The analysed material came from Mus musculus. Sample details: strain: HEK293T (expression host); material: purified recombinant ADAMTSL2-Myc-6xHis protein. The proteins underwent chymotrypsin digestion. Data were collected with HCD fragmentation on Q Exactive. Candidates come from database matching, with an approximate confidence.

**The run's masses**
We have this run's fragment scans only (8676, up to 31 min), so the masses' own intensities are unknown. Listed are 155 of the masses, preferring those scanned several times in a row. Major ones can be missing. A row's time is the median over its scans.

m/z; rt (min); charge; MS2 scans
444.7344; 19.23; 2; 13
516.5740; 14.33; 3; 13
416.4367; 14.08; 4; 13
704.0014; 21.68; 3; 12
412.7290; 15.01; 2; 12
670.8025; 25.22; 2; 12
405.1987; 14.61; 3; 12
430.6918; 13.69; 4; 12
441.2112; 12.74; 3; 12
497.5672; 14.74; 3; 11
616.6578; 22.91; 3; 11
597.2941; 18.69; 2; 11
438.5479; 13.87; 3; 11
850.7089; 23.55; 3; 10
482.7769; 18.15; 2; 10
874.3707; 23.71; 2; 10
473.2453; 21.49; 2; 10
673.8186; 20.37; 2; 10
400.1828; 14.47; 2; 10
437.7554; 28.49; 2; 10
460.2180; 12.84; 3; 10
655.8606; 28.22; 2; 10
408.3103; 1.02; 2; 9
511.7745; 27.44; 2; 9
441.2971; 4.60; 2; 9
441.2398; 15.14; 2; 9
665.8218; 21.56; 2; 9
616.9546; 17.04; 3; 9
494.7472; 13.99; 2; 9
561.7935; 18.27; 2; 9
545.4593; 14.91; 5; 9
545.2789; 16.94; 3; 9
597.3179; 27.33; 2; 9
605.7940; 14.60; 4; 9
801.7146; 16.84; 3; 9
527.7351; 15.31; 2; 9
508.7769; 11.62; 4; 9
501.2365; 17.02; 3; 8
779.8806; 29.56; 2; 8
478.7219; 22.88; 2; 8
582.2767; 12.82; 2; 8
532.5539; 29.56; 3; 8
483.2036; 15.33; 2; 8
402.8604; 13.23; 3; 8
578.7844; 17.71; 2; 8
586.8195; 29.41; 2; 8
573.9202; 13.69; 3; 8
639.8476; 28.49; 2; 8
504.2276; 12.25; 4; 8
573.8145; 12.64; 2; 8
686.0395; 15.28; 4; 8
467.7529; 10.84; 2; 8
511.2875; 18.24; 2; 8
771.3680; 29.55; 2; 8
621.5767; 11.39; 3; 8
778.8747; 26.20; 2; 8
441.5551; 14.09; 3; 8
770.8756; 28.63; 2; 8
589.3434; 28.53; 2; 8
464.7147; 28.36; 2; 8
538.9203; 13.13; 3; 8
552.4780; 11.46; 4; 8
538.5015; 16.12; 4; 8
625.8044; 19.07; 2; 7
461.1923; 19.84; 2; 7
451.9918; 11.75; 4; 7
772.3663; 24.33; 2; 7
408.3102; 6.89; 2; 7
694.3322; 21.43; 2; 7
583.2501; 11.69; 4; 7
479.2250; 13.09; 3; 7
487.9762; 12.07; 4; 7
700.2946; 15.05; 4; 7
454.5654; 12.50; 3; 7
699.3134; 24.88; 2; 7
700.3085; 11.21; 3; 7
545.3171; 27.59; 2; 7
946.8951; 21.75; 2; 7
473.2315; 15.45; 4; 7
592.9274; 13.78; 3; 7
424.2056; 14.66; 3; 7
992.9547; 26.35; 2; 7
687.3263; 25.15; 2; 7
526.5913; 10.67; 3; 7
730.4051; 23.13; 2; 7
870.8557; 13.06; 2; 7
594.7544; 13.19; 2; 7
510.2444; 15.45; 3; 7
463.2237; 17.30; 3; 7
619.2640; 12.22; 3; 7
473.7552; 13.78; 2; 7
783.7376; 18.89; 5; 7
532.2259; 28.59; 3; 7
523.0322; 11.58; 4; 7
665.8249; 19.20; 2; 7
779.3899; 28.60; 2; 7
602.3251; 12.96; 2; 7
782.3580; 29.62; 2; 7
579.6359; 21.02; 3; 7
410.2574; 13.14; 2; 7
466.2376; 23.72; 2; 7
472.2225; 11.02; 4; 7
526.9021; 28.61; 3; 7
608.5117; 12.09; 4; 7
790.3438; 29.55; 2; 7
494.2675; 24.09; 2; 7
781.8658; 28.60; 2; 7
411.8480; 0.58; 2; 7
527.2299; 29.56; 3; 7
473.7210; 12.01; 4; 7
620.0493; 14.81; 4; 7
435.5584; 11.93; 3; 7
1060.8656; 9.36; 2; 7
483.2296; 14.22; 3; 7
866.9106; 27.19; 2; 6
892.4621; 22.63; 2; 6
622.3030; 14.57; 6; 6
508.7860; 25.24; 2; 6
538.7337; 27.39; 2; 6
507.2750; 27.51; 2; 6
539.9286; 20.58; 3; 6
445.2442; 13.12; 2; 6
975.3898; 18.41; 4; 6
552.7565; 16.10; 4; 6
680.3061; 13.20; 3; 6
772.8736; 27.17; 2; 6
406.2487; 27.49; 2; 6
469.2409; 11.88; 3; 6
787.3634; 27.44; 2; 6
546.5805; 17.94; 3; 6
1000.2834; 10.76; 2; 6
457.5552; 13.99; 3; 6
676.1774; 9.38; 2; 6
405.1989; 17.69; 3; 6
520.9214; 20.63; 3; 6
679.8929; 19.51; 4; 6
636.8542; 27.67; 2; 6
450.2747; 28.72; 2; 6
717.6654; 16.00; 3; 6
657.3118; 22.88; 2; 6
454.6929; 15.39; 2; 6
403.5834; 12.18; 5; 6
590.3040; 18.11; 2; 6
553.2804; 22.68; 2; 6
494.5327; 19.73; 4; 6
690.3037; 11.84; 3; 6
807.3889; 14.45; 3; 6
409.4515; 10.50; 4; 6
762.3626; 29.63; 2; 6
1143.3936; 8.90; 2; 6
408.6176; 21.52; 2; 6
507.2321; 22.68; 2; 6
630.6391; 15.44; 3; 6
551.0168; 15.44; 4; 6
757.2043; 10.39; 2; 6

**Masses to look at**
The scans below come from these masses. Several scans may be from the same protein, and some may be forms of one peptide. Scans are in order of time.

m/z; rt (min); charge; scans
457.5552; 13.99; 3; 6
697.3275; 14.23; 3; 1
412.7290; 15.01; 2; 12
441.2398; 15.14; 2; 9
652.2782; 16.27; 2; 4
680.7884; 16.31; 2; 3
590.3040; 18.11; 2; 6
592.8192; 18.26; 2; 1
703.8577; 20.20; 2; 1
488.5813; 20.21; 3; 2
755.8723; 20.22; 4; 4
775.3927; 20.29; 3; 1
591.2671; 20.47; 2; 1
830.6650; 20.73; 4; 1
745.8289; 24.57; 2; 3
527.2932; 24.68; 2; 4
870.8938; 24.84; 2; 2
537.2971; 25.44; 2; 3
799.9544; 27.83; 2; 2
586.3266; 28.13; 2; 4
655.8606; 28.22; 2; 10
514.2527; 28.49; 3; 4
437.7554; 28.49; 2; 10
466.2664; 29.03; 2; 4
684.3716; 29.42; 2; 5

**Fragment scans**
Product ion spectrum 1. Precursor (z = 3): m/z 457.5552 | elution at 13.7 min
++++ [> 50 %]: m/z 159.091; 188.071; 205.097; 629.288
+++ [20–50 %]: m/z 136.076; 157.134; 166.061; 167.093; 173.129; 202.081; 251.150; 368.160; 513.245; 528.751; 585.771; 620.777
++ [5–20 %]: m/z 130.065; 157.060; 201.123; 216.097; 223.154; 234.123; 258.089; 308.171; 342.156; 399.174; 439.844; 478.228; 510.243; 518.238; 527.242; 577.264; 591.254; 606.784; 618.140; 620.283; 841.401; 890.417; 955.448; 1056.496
Suggested sequence: LSNTNC[Carbamidomethyl]KK[Carbamidomethyl]YW [speculative, 35%] / LSNTNC[Carbamidomethyl]K[Carbamidomethyl]KYW [speculative, 35%]
These differ only in where the modification sits.
Protein: Chymotrypsinogen A (P00766, Bos taurus), a common contaminant, if the peptide is right
Ions assigned, assuming the first: 136.076 Imm-Y, 159.091 Imm-W, 173.129 a2, 201.123 b2, 202.081 internal SN, 205.097 y1, 216.097 internal NT, 368.160 y2, 478.228 y6^2+, 528.751 y7^2+, 577.264 y8-NH3^2+, 585.771 y8^2+, 620.283 y9-H2O^2+, 620.777 y9-NH3^2+, 629.288 y9^2+, 841.401 y5, 955.448 y6, 1056.496 y7

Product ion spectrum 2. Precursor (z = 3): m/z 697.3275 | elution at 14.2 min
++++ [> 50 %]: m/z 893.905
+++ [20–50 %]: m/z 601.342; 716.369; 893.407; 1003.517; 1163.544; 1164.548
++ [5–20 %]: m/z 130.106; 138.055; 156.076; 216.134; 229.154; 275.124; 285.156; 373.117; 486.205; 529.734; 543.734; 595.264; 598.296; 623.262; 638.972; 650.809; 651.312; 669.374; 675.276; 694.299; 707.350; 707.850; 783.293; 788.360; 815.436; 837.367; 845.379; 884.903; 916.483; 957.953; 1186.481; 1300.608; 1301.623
Suggested sequence: SSSTQANLEIDSLYEGIDF at M+1 [speculative, 35%] / SKGQNDEENTQEAPQMKR [speculative, 10%]
Different peptides fit this precursor.
Protein: Heat shock 70 kDa protein 1-like (Hspa1l, P16627), if the peptide is right
Ions assigned, assuming the first: 638.972 y17^3+, 1300.608 y11, 1301.623 y11 M+1

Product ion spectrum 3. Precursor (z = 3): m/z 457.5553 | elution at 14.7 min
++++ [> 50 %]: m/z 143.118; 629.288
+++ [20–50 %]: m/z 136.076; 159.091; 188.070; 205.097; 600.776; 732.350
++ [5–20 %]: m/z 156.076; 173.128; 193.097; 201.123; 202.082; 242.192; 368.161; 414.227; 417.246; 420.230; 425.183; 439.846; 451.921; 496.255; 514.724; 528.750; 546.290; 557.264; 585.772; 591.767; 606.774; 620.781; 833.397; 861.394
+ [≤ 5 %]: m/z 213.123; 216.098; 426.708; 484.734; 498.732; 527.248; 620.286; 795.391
Suggested sequence: LSNTNC[Carbamidomethyl]K[Carbamidomethyl]KYW [fair, 65%]
Protein: Chymotrypsinogen A (P00766, Bos taurus), a common contaminant, if the peptide is right
Ions assigned: 136.076 Imm-Y, 159.091 Imm-W, 173.128 a2, 201.123 b2, 205.097 y1, 368.161 y2, 496.255 y3, 528.750 y7^2+, 585.772 y8^2+, 620.286 y9-H2O^2+, 629.288 y9^2+

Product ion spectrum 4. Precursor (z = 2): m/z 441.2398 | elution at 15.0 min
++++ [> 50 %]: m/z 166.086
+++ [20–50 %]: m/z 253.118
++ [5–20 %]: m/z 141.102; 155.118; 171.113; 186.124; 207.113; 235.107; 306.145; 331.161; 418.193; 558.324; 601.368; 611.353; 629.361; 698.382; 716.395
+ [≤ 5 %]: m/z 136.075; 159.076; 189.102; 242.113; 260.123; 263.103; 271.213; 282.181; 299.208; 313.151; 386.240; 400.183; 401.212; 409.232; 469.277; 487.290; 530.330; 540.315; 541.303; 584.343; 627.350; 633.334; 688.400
Suggested sequence: [Carbamidomethyl]-KLSTAASF [tentative, 55%] / K[Carbamidomethyl]LSTAASF [speculative, 35%]
These differ only in where the modification sits.
Protein: Chymotrypsinogen A (P00766, Bos taurus), a common contaminant
Ions assigned, assuming the first: 159.076 internal AS, 166.086 y1, 186.124 b1, 235.107 y2-H2O, 242.113 internal STA-H2O, 253.118 y2, 260.123 internal STA, 271.213 a2, 282.181 b2-NH3, 299.208 b2, 306.145 y3-H2O, 331.161 internal STAA, 386.240 b3, 469.277 b4-H2O, 487.290 b4, 530.330 a5, 540.315 b5-H2O, 541.303 b5-NH3, 558.324 b5, 601.368 a6, 611.353 b6-H2O, 629.361 b6, 688.400 a7, 698.382 b7-H2O, 716.395 b7

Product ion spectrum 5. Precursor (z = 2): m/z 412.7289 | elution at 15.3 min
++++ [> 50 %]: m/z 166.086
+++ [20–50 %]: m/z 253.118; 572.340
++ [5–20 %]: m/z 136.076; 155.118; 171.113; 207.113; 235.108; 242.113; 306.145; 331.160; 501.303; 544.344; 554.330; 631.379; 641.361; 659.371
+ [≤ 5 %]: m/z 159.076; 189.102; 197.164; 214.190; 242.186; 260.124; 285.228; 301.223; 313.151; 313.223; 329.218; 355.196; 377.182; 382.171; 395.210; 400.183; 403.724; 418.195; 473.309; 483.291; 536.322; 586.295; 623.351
Suggested sequence: KLSTAASF [firm, 99%]
Protein: Chymotrypsinogen A (P00766, Bos taurus), a common contaminant
Ions assigned: 159.076 internal AS, 166.086 y1, 214.190 a2, 235.108 y2-H2O, 242.113 internal STA-H2O, 242.186 b2, 253.118 y2, 260.124 internal STA, 301.223 a3, 306.145 y3-H2O, 329.218 b3, 331.160 internal STAA, 377.182 y4-H2O, 403.724 p-H2O^2+, 473.309 a5, 483.291 b5-H2O, 501.303 b5, 544.344 a6, 554.330 b6-H2O, 572.340 b6, 631.379 a7, 641.361 b7-H2O, 659.371 b7

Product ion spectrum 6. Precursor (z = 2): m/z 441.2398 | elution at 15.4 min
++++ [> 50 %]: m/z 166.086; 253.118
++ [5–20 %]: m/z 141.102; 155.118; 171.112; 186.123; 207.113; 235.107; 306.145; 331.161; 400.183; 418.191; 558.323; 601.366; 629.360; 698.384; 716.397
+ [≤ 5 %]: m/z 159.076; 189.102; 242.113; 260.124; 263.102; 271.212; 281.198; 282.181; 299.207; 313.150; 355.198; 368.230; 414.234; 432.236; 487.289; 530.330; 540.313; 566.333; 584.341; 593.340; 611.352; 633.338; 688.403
Compared with scan 5, the neutral mass is about 57.02 Da heavier. Shared peaks include scan 5's y1 and y2. Shifted by that mass: scan 5's b2 to 299.207, b5 to 558.323, b6 to 629.360, b7 to 716.397.
Suggested sequence: [Carbamidomethyl]-KLSTAASF [tentative, 55%] / K[Carbamidomethyl]LSTAASF [speculative, 35%]
These differ only in where the modification sits.
Protein: Chymotrypsinogen A (P00766, Bos taurus), a common contaminant
Ions assigned, assuming the first: 159.076 internal AS, 166.086 y1, 186.123 b1, 235.107 y2-H2O, 242.113 internal STA-H2O, 253.118 y2, 260.124 internal STA, 271.212 a2, 281.198 b2-H2O, 282.181 b2-NH3, 299.207 b2, 306.145 y3-H2O, 331.161 internal STAA, 368.230 b3-H2O, 432.236 p-H2O^2+, 487.289 b4, 530.330 a5, 540.313 b5-H2O, 558.323 b5, 601.366 a6, 611.352 b6-H2O, 629.360 b6, 688.403 a7, 698.384 b7-H2O, 716.397 b7

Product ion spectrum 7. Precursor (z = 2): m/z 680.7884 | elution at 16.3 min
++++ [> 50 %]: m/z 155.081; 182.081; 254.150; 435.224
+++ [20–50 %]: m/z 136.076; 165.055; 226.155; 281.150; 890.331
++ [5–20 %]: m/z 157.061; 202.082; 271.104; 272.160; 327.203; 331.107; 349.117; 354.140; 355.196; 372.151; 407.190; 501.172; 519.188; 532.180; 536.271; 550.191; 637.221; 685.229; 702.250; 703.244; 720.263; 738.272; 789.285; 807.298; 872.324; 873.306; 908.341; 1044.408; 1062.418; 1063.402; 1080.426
Suggested sequence: [Carbamidomethyl]-GSSTC[Carbamidomethyl]STSTPGVY [fair, 70%]
Protein: Chymotrypsinogen A (P00766, Bos taurus), a common contaminant, if the peptide is right
Ions assigned: 136.076 Imm-Y, 155.081 internal PG, 182.081 y1, 202.082 b2, 254.150 internal PGV, 271.104 b3-H2O, 281.150 y2, 331.107 internal STC[Carbamidomethyl]-H2O, 349.117 internal STC[Carbamidomethyl], 355.196 internal TPGV, 372.151 b4-H2O, 435.224 y4, 532.180 b5-H2O, 536.271 y5, 550.191 b5, 637.221 b6, 720.263 b7-H2O, 738.272 b7, 807.298 b8-H2O, 908.341 b9-H2O, 1062.418 b11-H2O, 1080.426 b11

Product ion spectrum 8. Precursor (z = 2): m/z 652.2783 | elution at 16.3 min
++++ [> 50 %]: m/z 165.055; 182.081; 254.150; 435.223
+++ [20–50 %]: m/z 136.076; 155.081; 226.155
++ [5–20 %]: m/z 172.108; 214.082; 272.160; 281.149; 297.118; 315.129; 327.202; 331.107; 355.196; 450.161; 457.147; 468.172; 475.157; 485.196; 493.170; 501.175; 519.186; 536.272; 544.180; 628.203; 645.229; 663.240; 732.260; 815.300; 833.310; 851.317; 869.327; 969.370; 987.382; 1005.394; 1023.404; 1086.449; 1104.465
Suggested sequence: GSSTC[Carbamidomethyl]STSTPGVY [good, 90%]
Protein: Chymotrypsinogen A (P00766, Bos taurus), a common contaminant
Ions assigned: 136.076 Imm-Y, 155.081 internal PG, 182.081 y1, 214.082 b3-H2O, 254.150 internal PGV, 281.149 y2, 315.129 b4-H2O, 355.196 internal TPGV, 435.223 y4, 450.161 internal TC[Carbamidomethyl]ST, 475.157 b5-H2O, 493.170 b5, 536.272 y5, 663.240 b7-H2O, 851.317 b9-H2O, 869.327 b9, 1005.394 b11-H2O, 1023.404 b11, 1104.465 b12-H2O

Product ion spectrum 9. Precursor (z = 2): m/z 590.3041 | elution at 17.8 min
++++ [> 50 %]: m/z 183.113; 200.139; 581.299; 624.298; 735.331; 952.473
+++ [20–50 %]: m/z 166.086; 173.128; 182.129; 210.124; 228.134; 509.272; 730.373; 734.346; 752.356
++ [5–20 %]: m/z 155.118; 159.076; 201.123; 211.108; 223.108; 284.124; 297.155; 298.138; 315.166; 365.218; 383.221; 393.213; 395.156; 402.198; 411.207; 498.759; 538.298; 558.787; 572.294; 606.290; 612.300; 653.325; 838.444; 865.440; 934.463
Suggested sequence: QVSLQDK[Carbamidomethyl]TGF [fair, 75%]
Protein: Chymotrypsinogen A (P00766, Bos taurus), a common contaminant, if the peptide is right
Ions assigned: 159.076 internal TG, 166.086 y1, 173.128 internal SL-CO, 183.113 internal SL-H2O, 200.139 a2, 201.123 internal SL, 210.124 b2-H2O, 211.108 b2-NH3, 223.108 y2, 228.134 b2, 297.155 b3-H2O, 298.138 b3-NH3, 315.166 b3, 402.198 internal DK[Carbamidomethyl]T, 498.759 b9-H2O^2+, 509.272 y4, 538.298 b5-H2O, 581.299 p-H2O^2+, 606.290 y5-H2O, 624.298 y5, 653.325 b6-H2O, 734.346 y6-H2O, 735.331 y6-NH3, 752.356 y6, 838.444 b7-H2O, 865.440 y7, 934.463 y8-H2O, 952.473 y8

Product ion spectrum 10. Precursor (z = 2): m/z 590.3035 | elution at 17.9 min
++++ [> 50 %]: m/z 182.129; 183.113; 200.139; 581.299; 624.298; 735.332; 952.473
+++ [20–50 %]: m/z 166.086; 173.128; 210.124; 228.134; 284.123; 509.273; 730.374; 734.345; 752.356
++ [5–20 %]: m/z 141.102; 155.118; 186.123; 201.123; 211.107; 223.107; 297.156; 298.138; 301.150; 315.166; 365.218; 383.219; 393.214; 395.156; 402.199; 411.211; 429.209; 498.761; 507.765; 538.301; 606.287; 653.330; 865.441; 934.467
Suggested sequence: QVSLQDK[Carbamidomethyl]TGF [fair, 70%]
Protein: Chymotrypsinogen A (P00766, Bos taurus), a common contaminant, if the peptide is right
Ions assigned: 166.086 y1, 173.128 internal SL-CO, 183.113 internal SL-H2O, 200.139 a2, 201.123 internal SL, 210.124 b2-H2O, 211.107 b2-NH3, 223.107 y2, 228.134 b2, 297.156 b3-H2O, 298.138 b3-NH3, 301.150 internal DK[Carbamidomethyl], 315.166 b3, 402.199 internal DK[Carbamidomethyl]T, 429.209 internal QDK[Carbamidomethyl], 498.761 b9-H2O^2+, 507.765 b9^2+, 509.273 y4, 538.301 b5-H2O, 581.299 p-H2O^2+, 606.287 y5-H2O, 624.298 y5, 653.330 b6-H2O, 734.345 y6-H2O, 735.332 y6-NH3, 752.356 y6, 865.441 y7, 934.467 y8-H2O, 952.473 y8

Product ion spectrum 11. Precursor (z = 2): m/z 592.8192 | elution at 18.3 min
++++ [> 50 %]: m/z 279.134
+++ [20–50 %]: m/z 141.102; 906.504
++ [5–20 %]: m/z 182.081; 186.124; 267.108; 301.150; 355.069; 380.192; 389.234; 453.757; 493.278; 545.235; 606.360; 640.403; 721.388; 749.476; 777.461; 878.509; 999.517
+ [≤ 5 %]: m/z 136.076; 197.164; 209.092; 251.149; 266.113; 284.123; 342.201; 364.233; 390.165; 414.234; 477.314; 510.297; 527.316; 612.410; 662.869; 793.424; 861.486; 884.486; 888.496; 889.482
Suggested sequence: K[Carbamidomethyl]DLLLHEPY [tentative, 50%] / [Carbamidomethyl]-KDLLLHEPY [tentative, 40%]
These differ only in where the modification sits.
Ions assigned, assuming the first: 136.076 Imm-Y, 182.081 y1, 251.149 internal LH, 267.108 internal HE, 279.134 y2, 284.123 b2-NH3, 301.150 b2, 342.201 internal DLL, 364.233 internal LLH, 380.192 internal LHE, 389.234 b6^2+, 390.165 y3-H2O, 414.234 b3, 453.757 b7^2+, 477.314 internal LLLH, 493.278 b8-H2O^2+, 510.297 b4-NH3, 527.316 b4, 545.235 y4, 612.410 a5, 640.403 b5, 777.461 b6, 878.509 a7, 884.486 y7, 888.496 b7-H2O, 889.482 b7-NH3, 906.504 b7, 999.517 y8

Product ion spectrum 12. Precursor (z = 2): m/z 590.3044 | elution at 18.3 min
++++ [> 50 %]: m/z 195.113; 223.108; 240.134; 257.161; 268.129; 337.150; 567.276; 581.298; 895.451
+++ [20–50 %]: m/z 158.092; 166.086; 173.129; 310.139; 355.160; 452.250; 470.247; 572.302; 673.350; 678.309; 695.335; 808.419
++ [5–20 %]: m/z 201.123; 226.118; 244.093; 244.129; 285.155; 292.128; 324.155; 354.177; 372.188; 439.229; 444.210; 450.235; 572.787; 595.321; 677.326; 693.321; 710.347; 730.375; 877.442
Suggested sequence: [Carbamidomethyl]-QVSLQDKTGF [tentative, 60%]
Protein: Chymotrypsinogen A (P00766, Bos taurus), a common contaminant, if the peptide is right
Ions assigned: 158.092 a1, 166.086 y1, 173.129 internal SL-CO, 201.123 internal SL, 223.108 y2, 244.093 internal QD, 244.129 internal DK, 257.161 a2, 268.129 b2-NH3, 285.155 b2, 324.155 y3, 354.177 b3-H2O, 355.160 b3-NH3, 372.188 b3, 444.210 internal SLQD, 452.250 y4, 470.247 b8-H2O^2+, 567.276 y5, 581.298 p-H2O^2+, 595.321 b5-H2O, 677.326 y6-H2O, 678.309 y6-NH3, 695.335 y6, 710.347 b6-H2O, 808.419 y7, 877.442 y8-H2O, 895.451 y8

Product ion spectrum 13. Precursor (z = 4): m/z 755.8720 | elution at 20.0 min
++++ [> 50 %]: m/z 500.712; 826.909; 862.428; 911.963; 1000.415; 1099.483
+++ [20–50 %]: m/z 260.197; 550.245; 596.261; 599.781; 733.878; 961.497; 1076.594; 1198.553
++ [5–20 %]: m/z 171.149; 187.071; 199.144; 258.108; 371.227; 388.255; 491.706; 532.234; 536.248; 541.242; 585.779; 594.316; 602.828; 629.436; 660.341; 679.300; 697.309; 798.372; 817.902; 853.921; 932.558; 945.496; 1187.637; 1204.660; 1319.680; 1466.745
Suggested sequence: AAHC[Carbamidomethyl]GVTTSDVVVAGEFDQGSSSEKIQKL [firm, 99%]
Protein: Chymotrypsinogen A (P00766, Bos taurus), a common contaminant
Ions assigned: 171.149 internal VV-CO, 187.071 internal GE, 199.144 internal VV, 258.108 internal AGE, 260.197 y2, 371.227 y3-NH3, 388.255 y3, 491.706 b10-H2O^2+, 500.712 b10^2+, 541.242 b11-H2O^2+, 550.245 b11^2+, 594.316 y11-NH3^2+, 596.261 b6, 599.781 b12^2+, 602.828 y11^2+, 629.436 y5, 660.341 y12^2+, 679.300 b7-H2O, 697.309 b7, 733.878 y13^2+, 817.902 y15-H2O^2+, 826.909 y15^2+, 853.921 y16-NH3^2+, 862.428 y16^2+, 911.963 y17^2+, 961.497 y18^2+, 1000.415 b10, 1076.594 y10, 1099.483 b11, 1187.637 y11-NH3, 1198.553 b12, 1204.660 y11, 1319.680 y12, 1466.745 y13

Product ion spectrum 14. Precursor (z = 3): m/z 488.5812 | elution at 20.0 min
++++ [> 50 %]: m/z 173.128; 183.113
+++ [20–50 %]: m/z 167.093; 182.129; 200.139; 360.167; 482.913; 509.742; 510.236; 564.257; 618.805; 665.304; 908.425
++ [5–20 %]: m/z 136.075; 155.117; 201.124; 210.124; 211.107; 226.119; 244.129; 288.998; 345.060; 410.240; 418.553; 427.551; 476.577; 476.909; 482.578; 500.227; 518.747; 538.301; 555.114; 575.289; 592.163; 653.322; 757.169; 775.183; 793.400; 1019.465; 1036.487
Suggested sequence: QVSLQDKTGFH[Carbamidomethyl]F [fair, 75%]
Protein: Chymotrypsinogen A (P00766, Bos taurus), a common contaminant, if the peptide is right
Ions assigned: 173.128 internal SL-CO, 183.113 internal SL-H2O, 200.139 a2, 201.124 internal SL, 210.124 b2-H2O, 211.107 b2-NH3, 244.129 internal DK, 360.167 y2, 410.240 b4-H2O, 482.578 p-H2O^3+, 482.913 p-H2O^3+ M+1, 500.227 internal TGFH[Carbamidomethyl], 509.742 y8-H2O^2+, 510.236 y8-NH3^2+, 518.747 y8^2+, 538.301 b5-H2O, 564.257 y4, 575.289 y9^2+, 618.805 y10^2+, 653.322 b6-H2O, 665.304 y5, 793.400 y6, 908.425 y7, 1019.465 y8-NH3, 1036.487 y8

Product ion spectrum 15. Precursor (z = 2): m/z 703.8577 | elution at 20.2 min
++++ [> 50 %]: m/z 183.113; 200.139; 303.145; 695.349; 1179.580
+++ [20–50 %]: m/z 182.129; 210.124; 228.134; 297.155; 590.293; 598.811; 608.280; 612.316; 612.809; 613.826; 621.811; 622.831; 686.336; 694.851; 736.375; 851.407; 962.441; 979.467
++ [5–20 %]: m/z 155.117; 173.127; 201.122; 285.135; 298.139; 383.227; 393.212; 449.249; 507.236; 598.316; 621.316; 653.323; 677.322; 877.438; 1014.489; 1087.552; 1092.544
Suggested sequence: QVSLQDKTGFHF [firm, 99%]
Protein: Chymotrypsinogen A (P00766, Bos taurus), a common contaminant
Ions assigned: 173.127 internal SL-CO, 183.113 internal SL-H2O, 200.139 a2, 201.122 internal SL, 210.124 b2-H2O, 228.134 b2, 285.135 y2-H2O, 297.155 b3-H2O, 298.139 b3-NH3, 303.145 y2, 507.236 y4, 590.293 y10^2+, 608.280 y5, 612.316 b11-H2O^2+, 612.809 b11-NH3^2+, 621.316 b11^2+, 653.323 b6-H2O, 694.851 p-H2O^2+, 695.349 p-NH3^2+, 736.375 y6, 851.407 y7, 962.441 y8-NH3, 979.467 y8, 1087.552 b10-NH3, 1092.544 y9, 1179.580 y10

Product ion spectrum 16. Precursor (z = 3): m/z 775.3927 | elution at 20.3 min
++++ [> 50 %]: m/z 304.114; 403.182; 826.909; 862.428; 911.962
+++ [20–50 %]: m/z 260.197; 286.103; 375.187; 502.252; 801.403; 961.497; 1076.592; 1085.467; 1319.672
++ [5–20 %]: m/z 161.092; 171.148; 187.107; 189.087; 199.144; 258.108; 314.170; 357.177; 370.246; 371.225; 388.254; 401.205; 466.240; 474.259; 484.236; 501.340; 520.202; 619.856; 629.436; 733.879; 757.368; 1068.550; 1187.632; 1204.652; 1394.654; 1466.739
Against scan 13, the neutral mass is about 696.30 Da lighter. Shared peaks include that scan's y11, y12, y13, y13^2+, y15^2+, y16^2+, y17^2+ and y18^2+. Moved by the same mass: that scan's b10 to 304.114 (b3 here), b11 to 403.182 (b4 here), b12 to 502.252 (b5 here).
Suggested sequence: TSDVVVAGEFDQGSSSEKIQKL [firm, 99%]
Protein: Chymotrypsinogen A (P00766, Bos taurus), a common contaminant
Ions assigned: 161.092 a2, 171.148 internal VV-CO, 189.087 b2, 199.144 internal VV, 258.108 internal AGE, 260.197 y2, 286.103 b3-H2O, 304.114 b3, 314.170 internal DVV, 357.177 internal VAGE, 370.246 y3-H2O, 371.225 y3-NH3, 375.187 a4, 388.254 y3, 401.205 internal SDVV, 403.182 b4, 474.259 a5, 484.236 b5-H2O, 501.340 y4, 502.252 b5, 520.202 internal EFDQ, 629.436 y5, 733.879 y13^2+, 826.909 y15^2+, 862.428 y16^2+, 911.962 y17^2+, 961.497 y18^2+, 1068.550 y20^2+, 1076.592 y10, 1187.632 y11-NH3, 1204.652 y11, 1319.672 y12, 1466.739 y13

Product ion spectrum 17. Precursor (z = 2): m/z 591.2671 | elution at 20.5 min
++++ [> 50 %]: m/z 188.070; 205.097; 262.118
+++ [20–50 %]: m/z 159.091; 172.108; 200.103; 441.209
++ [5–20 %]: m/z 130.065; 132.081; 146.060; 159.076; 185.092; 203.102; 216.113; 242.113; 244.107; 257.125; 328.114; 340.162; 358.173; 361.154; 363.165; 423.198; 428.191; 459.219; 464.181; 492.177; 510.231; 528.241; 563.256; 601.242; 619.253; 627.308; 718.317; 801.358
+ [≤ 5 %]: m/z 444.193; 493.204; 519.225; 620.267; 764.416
Suggested sequence: [Carbamidomethyl]-AAGTTC[Carbamidomethyl]VTTGW [fair, 75%]
Protein: Chymotrypsinogen A (P00766, Bos taurus), a common contaminant, if the peptide is right
Ions assigned: 159.076 internal GT, 159.091 Imm-W, 172.108 a2, 185.092 internal TT-H2O, 200.103 b2, 203.102 internal TT, 205.097 y1, 244.107 y2-H2O, 257.125 b3, 262.118 y2, 340.162 b4-H2O, 358.173 b4, 361.154 internal TC[Carbamidomethyl]V, 363.165 y3, 441.209 b5-H2O, 459.219 b5, 601.242 b6-H2O, 619.253 b6, 718.317 b7, 801.358 b8-H2O

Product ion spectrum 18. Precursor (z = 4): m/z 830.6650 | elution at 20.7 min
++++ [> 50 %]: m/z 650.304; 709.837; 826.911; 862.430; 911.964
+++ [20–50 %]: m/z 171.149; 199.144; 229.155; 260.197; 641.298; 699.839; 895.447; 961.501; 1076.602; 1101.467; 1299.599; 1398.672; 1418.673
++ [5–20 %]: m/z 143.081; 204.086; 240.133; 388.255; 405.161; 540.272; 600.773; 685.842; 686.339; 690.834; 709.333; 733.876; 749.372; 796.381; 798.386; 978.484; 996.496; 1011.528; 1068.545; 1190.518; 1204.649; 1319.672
Compared with scan 13, the neutral mass is about 299.17 Da heavier. Shared peaks include that scan's y10, y11, y12, y13^2+, y15^2+, y16^2+, y17^2+ and y18^2+. Moved by the same mass, divided by the ion's charge: scan 13's b6 to 895.447 (b9 here), b7 to 996.496 (b10 here), b10 to 1299.599 (b13 here), b10^2+ to 650.304 (b13^2+ here), b11 to 1398.672 (b14 here).
Suggested sequence: VVTAAHC[Carbamidomethyl]GVTTSDVVVAGEFDQGSSSEKIQKL [firm, 99%]
Protein: Chymotrypsinogen A (P00766, Bos taurus), a common contaminant
Ions assigned: 143.081 internal AA, 171.149 a2, 199.144 b2, 260.197 y2, 388.255 y3, 405.161 internal TTSD, 540.272 b11-H2O^2+, 641.298 b13-H2O^2+, 650.304 b13^2+, 690.834 b14-H2O^2+, 699.839 b14^2+, 733.876 y13^2+, 749.372 b15^2+, 796.381 b8, 826.911 y15^2+, 862.430 y16^2+, 895.447 b9, 911.964 y17^2+, 961.501 y18^2+, 978.484 b10-H2O, 996.496 b10, 1068.545 y20^2+, 1076.602 y10, 1204.649 y11, 1299.599 b13, 1319.672 y12, 1398.672 b14

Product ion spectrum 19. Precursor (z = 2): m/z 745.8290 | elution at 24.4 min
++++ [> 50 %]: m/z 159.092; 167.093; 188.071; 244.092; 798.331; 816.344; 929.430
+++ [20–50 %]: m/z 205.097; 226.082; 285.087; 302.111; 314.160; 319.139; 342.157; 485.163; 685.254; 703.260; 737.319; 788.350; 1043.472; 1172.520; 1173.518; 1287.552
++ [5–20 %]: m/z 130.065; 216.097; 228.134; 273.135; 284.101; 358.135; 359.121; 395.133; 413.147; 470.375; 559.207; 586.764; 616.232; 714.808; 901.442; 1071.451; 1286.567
Suggested sequence: [Carbamidomethyl]-HFC[Carbamidomethyl]GGSLINENW [tentative, 55%] / H[Carbamidomethyl]FC[Carbamidomethyl]GGSLINENW [speculative, 15%]
These differ only in where the modification sits.
Protein: Chymotrypsinogen A (P00766, Bos taurus), a common contaminant, if the peptide is right
Ions assigned, assuming the first: 159.092 Imm-W, 167.093 a1, 205.097 y1, 216.097 internal NE-CO, 226.082 internal NE-H2O, 228.134 internal IN, 244.092 internal NE, 302.111 y2-NH3, 314.160 a2, 319.139 y2, 342.157 b2, 358.135 internal NEN, 559.207 b4, 586.764 b10^2+, 616.232 b5, 685.254 b6-H2O, 703.260 b6, 737.319 p-NH3^2+, 788.350 a7, 798.331 b7-H2O, 816.344 b7, 929.430 b8, 1043.472 b9, 1172.520 b10, 1173.518 b10 M+1, 1286.567 b11

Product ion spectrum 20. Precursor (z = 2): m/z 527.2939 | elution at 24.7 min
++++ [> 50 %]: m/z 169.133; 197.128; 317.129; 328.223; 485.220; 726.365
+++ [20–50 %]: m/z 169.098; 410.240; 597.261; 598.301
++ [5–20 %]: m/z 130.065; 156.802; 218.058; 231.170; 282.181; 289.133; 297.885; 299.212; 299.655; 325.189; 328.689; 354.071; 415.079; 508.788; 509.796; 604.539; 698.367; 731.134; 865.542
Suggested sequence: C[Carbamidomethyl]GVPAIQPVL [firm, 99%]
Protein: Chymotrypsinogen A (P00766, Bos taurus), a common contaminant
Ions assigned: 169.098 internal PA, 169.133 internal VP-CO, 197.128 internal VP, 218.058 b2, 231.170 y2, 282.181 internal PAI, 289.133 a3, 317.129 b3, 325.189 internal QPV, 328.223 y3, 410.240 internal PAIQ, 485.220 b5, 598.301 b6, 698.367 a7, 726.365 b7

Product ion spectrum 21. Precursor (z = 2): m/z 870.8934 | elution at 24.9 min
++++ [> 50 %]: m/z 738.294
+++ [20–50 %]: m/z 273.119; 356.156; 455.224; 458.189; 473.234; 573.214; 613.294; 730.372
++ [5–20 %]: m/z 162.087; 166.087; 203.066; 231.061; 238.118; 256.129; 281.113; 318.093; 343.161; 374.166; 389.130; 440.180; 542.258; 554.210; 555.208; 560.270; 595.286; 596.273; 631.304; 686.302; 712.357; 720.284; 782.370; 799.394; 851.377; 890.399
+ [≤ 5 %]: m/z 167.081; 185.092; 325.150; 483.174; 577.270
Suggested sequence: [Carbamidomethyl]-SQTVSAVC[Carbamidomethyl]LPSASDDF [fair, 75%]
Protein: Chymotrypsinogen A (P00766, Bos taurus), a common contaminant, if the peptide is right
Ions assigned: 166.087 y1, 167.081 internal PS-H2O, 185.092 internal PS, 203.066 internal SD, 231.061 internal DD, 238.118 internal PSA-H2O, 256.129 internal PSA, 273.119 b2, 281.113 y2, 318.093 internal SDD, 343.161 internal PSAS, 356.156 b3-H2O, 374.166 b3, 389.130 internal ASDD, 455.224 b4-H2O, 458.189 internal PSASD, 473.234 b4, 483.174 y4, 542.258 b5-H2O, 554.210 y5, 560.270 b5, 573.214 internal PSASDD, 613.294 b6-H2O, 631.304 b6, 712.357 b7-H2O, 720.284 y7-H2O, 730.372 b7, 738.294 y7, 851.377 y8, 890.399 b8

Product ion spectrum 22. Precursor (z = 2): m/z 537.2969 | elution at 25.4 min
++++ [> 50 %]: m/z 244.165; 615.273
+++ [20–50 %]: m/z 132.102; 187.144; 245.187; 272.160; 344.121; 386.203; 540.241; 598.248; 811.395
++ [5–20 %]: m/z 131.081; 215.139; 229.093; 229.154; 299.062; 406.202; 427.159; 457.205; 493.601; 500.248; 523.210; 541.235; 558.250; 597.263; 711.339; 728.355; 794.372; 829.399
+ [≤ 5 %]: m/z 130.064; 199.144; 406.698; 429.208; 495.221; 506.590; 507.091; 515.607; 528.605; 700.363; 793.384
Suggested sequence: [Carbamidomethyl]-TINNDITLL [fair, 70%]
Protein: Chymotrypsinogen A (P00766, Bos taurus), a common contaminant, if the peptide is right
Ions assigned: 131.081 a1, 132.102 y1, 187.144 internal IT-CO, 215.139 internal IT, 229.093 internal NN, 244.165 a2, 245.187 y2, 272.160 b2, 344.121 internal NND, 386.203 b3, 457.205 internal INND, 500.248 b4, 597.263 b5-H2O, 598.248 b5-NH3, 615.273 b5, 700.363 a6, 728.355 b6, 811.395 b7-H2O, 829.399 b7

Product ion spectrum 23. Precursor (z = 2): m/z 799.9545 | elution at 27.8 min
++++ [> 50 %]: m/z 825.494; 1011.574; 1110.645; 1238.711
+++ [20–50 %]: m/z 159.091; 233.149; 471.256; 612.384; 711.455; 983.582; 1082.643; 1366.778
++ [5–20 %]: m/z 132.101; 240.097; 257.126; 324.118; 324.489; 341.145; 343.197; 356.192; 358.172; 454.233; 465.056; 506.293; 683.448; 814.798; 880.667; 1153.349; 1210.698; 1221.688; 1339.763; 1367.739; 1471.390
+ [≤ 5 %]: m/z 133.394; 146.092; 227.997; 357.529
Suggested sequence: ARVTALVNWVQQTL [firm, 99%]
Protein: Chymotrypsinogen A (P00766, Bos taurus), a common contaminant
Ions assigned: 132.101 y1, 159.091 Imm-W, 233.149 y2, 257.126 internal QQ, 343.197 y3-H2O, 356.192 internal VQQ, 358.172 internal QQT, 471.256 y4-H2O, 506.293 b9^2+, 612.384 b6, 711.455 b7, 825.494 b8, 983.582 a9, 1011.574 b9, 1082.643 a10, 1110.645 b10, 1221.688 b11-NH3, 1238.711 b11, 1366.778 b12

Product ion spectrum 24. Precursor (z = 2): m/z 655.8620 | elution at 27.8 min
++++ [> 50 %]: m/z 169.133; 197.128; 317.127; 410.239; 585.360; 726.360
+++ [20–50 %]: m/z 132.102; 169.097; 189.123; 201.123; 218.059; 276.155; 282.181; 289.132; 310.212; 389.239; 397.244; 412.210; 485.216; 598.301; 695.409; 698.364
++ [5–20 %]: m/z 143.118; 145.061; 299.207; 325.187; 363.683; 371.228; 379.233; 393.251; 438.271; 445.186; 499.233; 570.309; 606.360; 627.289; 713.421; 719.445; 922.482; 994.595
Compared with scan 20, this peptide measures about 257.14 Da heavier. Recurring here: scan 20's b2, b3, b5, b6 and b7. Moved by the same mass: that scan's y3 to 585.360 (y6 here).
Suggested sequence: C[Carbamidomethyl]GVPAIQPVLSGL [firm, 99%]
Protein: Chymotrypsinogen A (P00766, Bos taurus), a common contaminant
Ions assigned: 132.102 y1, 145.061 internal SG, 169.097 internal PA, 169.133 internal VP-CO, 189.123 y2, 197.128 internal VP, 201.123 internal LS, 218.059 b2, 276.155 y3, 282.181 internal PAI, 289.132 a3, 310.212 internal PVL, 317.127 b3, 325.187 internal QPV, 371.228 y4-H2O, 389.239 y4, 397.244 internal PVLS, 410.239 internal PAIQ, 438.271 internal IQPV, 485.216 b5, 570.309 a6, 585.360 y6, 598.301 b6, 606.360 internal PAIQPV, 695.409 y7-H2O, 698.364 a7, 713.421 y7, 726.360 b7, 922.482 b9, 994.595 y10

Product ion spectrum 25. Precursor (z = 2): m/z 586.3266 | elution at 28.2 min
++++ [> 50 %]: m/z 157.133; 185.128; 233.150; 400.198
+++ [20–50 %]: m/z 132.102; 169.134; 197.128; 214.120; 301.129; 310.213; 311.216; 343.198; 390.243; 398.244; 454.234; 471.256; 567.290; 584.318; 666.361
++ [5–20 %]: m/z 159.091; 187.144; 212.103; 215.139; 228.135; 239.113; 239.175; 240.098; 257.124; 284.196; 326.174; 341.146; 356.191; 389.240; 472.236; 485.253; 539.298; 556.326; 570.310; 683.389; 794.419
Against scan 23, the neutral mass is about 427.26 Da lighter. Shared peaks include scan 23's y1 and y2. Moved by the same mass: that scan's b6 to 185.128 (b2 here), b7 to 284.196 (b3 here), b8 to 398.244 (b4 here), b9 to 584.318 (b5 here), b10 to 683.389 (b6 here).
Suggested sequence: ALVNWVQQTL [firm, 99%]
Protein: Chymotrypsinogen A (P00766, Bos taurus), a common contaminant
Ions assigned: 132.102 y1, 157.133 a2, 159.091 Imm-W, 185.128 b2, 214.120 internal VN, 215.139 y2-H2O, 228.135 internal VQ, 233.150 y2, 257.124 internal QQ, 284.196 b3, 301.129 internal NW, 343.198 y3-H2O, 356.191 internal VQQ, 398.244 b4, 400.198 internal VNW, 471.256 y4-H2O, 472.236 y4-NH3, 556.326 a5, 567.290 b5-NH3, 584.318 b5, 666.361 b6-NH3, 683.389 b6, 794.419 b7-NH3

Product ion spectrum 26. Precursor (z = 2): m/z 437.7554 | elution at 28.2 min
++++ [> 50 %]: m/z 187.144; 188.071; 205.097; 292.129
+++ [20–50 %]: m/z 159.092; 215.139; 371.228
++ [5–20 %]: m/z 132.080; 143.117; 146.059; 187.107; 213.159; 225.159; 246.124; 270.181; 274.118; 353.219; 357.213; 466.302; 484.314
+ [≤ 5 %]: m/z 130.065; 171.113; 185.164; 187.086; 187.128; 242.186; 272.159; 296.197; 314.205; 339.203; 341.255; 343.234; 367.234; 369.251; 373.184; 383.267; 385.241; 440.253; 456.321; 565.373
Suggested sequence: TLVGIVSW [firm, 99%]
Protein: Chymotrypsinogen A (P00766, Bos taurus), a common contaminant
Ions assigned: 143.117 internal GI-CO, 159.092 Imm-W, 171.113 internal GI, 185.164 internal LV-CO, 187.086 y1-H2O, 187.107 internal VS, 187.144 a2, 205.097 y1, 213.159 internal LV, 215.139 b2, 270.181 internal LVG, 274.118 y2-H2O, 292.129 y2, 296.197 b3-H2O, 314.205 b3, 343.234 a4, 353.219 b4-H2O, 357.213 internal GIVS, 369.251 internal VGIV, 371.228 b4, 373.184 y3-H2O, 383.267 internal LVGI, 456.321 a5, 466.302 b5-H2O, 484.314 b5, 565.373 b6-H2O

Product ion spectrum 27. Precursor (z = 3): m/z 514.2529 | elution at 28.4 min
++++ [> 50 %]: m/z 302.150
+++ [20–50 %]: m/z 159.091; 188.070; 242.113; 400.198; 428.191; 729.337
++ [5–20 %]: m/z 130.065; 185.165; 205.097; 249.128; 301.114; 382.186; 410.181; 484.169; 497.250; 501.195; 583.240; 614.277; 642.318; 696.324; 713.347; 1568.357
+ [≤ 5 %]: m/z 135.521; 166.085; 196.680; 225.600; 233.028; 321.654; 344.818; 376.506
Suggested sequence: IVNGEEAVPGSWPW [good, 90%]
Protein: Chymotrypsinogen A (P00766, Bos taurus), a common contaminant
Ions assigned: 159.091 Imm-W, 185.165 a2, 205.097 y1, 242.113 internal PGS, 301.114 internal NGE, 302.150 y2, 428.191 internal PGSW, 614.277 y5-H2O, 696.324 b7-NH3, 713.347 b7, 729.337 y6

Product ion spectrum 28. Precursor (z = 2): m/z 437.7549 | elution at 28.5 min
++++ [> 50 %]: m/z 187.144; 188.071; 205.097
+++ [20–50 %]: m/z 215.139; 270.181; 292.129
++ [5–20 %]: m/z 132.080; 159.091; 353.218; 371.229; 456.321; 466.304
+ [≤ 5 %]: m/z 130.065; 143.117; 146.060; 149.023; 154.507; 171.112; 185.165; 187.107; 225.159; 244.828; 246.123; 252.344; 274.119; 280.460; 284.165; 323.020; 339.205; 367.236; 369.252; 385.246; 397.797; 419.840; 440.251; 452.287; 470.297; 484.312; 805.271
Same precursor as scan 26 and at about the same time. The peaks in common include that scan's b2, b4, b5, y1 and y2.
Suggested sequence: TLVGIVSW [firm, 99%]
Protein: Chymotrypsinogen A (P00766, Bos taurus), a common contaminant
Ions assigned: 143.117 internal GI-CO, 159.091 Imm-W, 171.112 internal GI, 187.107 internal VS, 187.144 a2, 205.097 y1, 215.139 b2, 270.181 internal LVG, 274.119 y2-H2O, 292.129 y2, 353.218 b4-H2O, 369.252 internal VGIV, 371.229 b4, 456.321 a5, 466.304 b5-H2O, 484.312 b5

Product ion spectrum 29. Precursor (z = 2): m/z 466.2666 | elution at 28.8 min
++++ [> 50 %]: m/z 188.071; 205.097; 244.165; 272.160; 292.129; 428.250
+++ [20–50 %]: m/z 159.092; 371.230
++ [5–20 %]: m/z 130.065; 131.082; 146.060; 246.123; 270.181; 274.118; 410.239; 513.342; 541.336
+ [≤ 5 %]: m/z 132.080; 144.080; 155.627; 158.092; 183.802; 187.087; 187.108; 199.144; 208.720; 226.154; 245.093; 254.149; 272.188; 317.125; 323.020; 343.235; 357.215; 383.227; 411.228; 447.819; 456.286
Relative to scan 26, this peptide measures about 57.02 Da heavier. Shared peaks include that scan's y1 and y2. Shifted by that mass: scan 26's b2 to 272.160, b3 to 371.230, b4 to 428.250, b5 to 541.336.
Suggested sequence: [Carbamidomethyl]-TLVGIVSW [fair, 75%]
Protein: Chymotrypsinogen A (P00766, Bos taurus), a common contaminant, if the peptide is right
Ions assigned: 131.082 a1, 159.092 Imm-W, 187.087 y1-H2O, 187.108 internal VS, 205.097 y1, 244.165 a2, 254.149 b2-H2O, 270.181 internal LVG, 272.160 b2, 274.118 y2-H2O, 292.129 y2, 343.235 a3, 357.215 internal GIVS, 371.230 b3, 410.239 b4-H2O, 428.250 b4, 513.342 a5, 541.336 b5

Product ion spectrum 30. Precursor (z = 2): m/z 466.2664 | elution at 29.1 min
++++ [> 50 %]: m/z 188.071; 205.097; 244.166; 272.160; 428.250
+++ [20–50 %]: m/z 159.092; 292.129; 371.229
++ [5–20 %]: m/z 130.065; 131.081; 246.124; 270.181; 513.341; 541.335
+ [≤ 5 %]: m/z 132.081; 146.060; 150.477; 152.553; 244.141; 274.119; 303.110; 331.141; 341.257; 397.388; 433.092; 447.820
Against scan 26, this peptide measures about 57.02 Da heavier. The peaks in common include scan 26's y1 and y2. Shifted by that mass: scan 26's b2 to 272.160, b3 to 371.229, b4 to 428.250, b5 to 541.335.
Suggested sequence: [Carbamidomethyl]-TLVGIVSW [fair, 75%]
Protein: Chymotrypsinogen A (P00766, Bos taurus), a common contaminant, if the peptide is right
Ions assigned: 131.081 a1, 159.092 Imm-W, 205.097 y1, 244.166 a2, 270.181 internal LVG, 272.160 b2, 274.119 y2-H2O, 292.129 y2, 371.229 b3, 428.250 b4, 513.341 a5, 541.335 b5

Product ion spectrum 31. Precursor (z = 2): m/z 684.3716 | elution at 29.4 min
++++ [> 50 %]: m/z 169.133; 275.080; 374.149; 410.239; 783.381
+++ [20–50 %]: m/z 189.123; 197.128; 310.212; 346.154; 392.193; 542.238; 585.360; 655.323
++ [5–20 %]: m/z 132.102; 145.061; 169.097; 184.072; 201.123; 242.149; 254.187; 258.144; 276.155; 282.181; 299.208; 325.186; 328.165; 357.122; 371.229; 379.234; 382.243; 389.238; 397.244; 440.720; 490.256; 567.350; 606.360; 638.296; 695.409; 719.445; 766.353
Relative to scan 24, this peptide measures about 57.02 Da heavier. Recurring here: that scan's y1, y2, y3, y4 and y6. Shifted by that mass: scan 24's b2 to 275.080, b3 to 374.149, b5 to 542.238, b6 to 655.323, b7 to 783.381.
Suggested sequence: [Carbamidomethyl]-C[Carbamidomethyl]GVPAIQPVLSGL [tentative, 60%]
Protein: Chymotrypsinogen A (P00766, Bos taurus), a common contaminant, if the peptide is right
Ions assigned: 132.102 y1, 145.061 internal SG, 169.097 internal PA, 169.133 internal VP-CO, 189.123 y2, 197.128 internal VP, 201.123 internal LS, 242.149 internal IQ, 258.144 y3-H2O, 275.080 b2, 276.155 y3, 282.181 internal PAI, 310.212 internal PVL, 325.186 internal QPV, 346.154 a3, 371.229 y4-H2O, 374.149 b3, 389.238 y4, 397.244 internal PVLS, 410.239 internal PAIQ, 542.238 b5, 567.350 y6-H2O, 585.360 y6, 606.360 internal PAIQPV, 655.323 b6, 695.409 y7-H2O, 766.353 b7-NH3, 783.381 b7

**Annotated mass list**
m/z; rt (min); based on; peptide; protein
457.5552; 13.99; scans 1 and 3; LSNTNC[Carbamidomethyl]K[Carbamidomethyl]KYW (uncertain); Chymotrypsinogen A (P00766) of Bos taurus, a contaminant, if the peptide is right
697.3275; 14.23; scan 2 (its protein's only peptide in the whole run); SSSTQANLEIDSLYEGIDF at M+1 (only a guess); Hspa1l, if the peptide is right (rests on one peptide)
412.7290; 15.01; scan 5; KLSTAASF; Chymotrypsinogen A (P00766) of Bos taurus, a contaminant
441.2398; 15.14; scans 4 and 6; [Carbamidomethyl]-KLSTAASF (site uncertain); Chymotrypsinogen A (P00766) of Bos taurus, a contaminant
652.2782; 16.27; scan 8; GSSTC[Carbamidomethyl]STSTPGVY; Chymotrypsinogen A (P00766) of Bos taurus, a contaminant
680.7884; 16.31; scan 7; [Carbamidomethyl]-GSSTC[Carbamidomethyl]STSTPGVY (uncertain); Chymotrypsinogen A (P00766) of Bos taurus, a contaminant, if the peptide is right
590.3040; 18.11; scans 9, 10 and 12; QVSLQDK[Carbamidomethyl]TGF (uncertain); Chymotrypsinogen A (P00766) of Bos taurus, a contaminant, if the peptide is right
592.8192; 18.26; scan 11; K[Carbamidomethyl]DLLLHEPY (site uncertain); -
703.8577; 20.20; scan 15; QVSLQDKTGFHF; Chymotrypsinogen A (P00766) of Bos taurus, a contaminant
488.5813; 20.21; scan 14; QVSLQDKTGFH[Carbamidomethyl]F (uncertain); Chymotrypsinogen A (P00766) of Bos taurus, a contaminant, if the peptide is right
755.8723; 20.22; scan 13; AAHC[Carbamidomethyl]GVTTSDVVVAGEFDQGSSSEKIQKL; Chymotrypsinogen A (P00766) of Bos taurus, a contaminant
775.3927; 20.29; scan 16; TSDVVVAGEFDQGSSSEKIQKL; Chymotrypsinogen A (P00766) of Bos taurus, a contaminant
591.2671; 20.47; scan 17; [Carbamidomethyl]-AAGTTC[Carbamidomethyl]VTTGW (uncertain); Chymotrypsinogen A (P00766) of Bos taurus, a contaminant, if the peptide is right
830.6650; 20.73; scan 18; VVTAAHC[Carbamidomethyl]GVTTSDVVVAGEFDQGSSSEKIQKL; Chymotrypsinogen A (P00766) of Bos taurus, a contaminant
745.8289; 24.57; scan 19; [Carbamidomethyl]-HFC[Carbamidomethyl]GGSLINENW (uncertain); Chymotrypsinogen A (P00766) of Bos taurus, a contaminant, if the peptide is right
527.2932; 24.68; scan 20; C[Carbamidomethyl]GVPAIQPVL; Chymotrypsinogen A (P00766) of Bos taurus, a contaminant
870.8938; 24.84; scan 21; [Carbamidomethyl]-SQTVSAVC[Carbamidomethyl]LPSASDDF (uncertain); Chymotrypsinogen A (P00766) of Bos taurus, a contaminant, if the peptide is right
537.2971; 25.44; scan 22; [Carbamidomethyl]-TINNDITLL (uncertain); Chymotrypsinogen A (P00766) of Bos taurus, a contaminant, if the peptide is right
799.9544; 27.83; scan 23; ARVTALVNWVQQTL; Chymotrypsinogen A (P00766) of Bos taurus, a contaminant
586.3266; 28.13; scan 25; ALVNWVQQTL; Chymotrypsinogen A (P00766) of Bos taurus, a contaminant
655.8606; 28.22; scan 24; C[Carbamidomethyl]GVPAIQPVLSGL; Chymotrypsinogen A (P00766) of Bos taurus, a contaminant
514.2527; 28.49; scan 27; IVNGEEAVPGSWPW; Chymotrypsinogen A (P00766) of Bos taurus, a contaminant
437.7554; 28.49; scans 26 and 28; TLVGIVSW; Chymotrypsinogen A (P00766) of Bos taurus, a contaminant
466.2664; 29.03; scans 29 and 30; [Carbamidomethyl]-TLVGIVSW (uncertain); Chymotrypsinogen A (P00766) of Bos taurus, a contaminant, if the peptide is right
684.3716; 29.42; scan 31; [Carbamidomethyl]-C[Carbamidomethyl]GVPAIQPVLSGL (uncertain); Chymotrypsinogen A (P00766) of Bos taurus, a contaminant, if the peptide is right

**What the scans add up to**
- Scans 4, 5, 6, 8, 13, 15, 16, 18, 20, 23, 24, 25, 26, 27 and 28: 12 peptides of Chymotrypsinogen A (P00766, Bos taurus), a common contaminant. These scans cover residues 1-13, 16-41, 52-83, 107-114 and 208-242 of its 245 residues. Scans 1, 3, 7, 9, 10, 12, 14, 17, 19, 21, 22, 29, 30 and 31 may belong here too.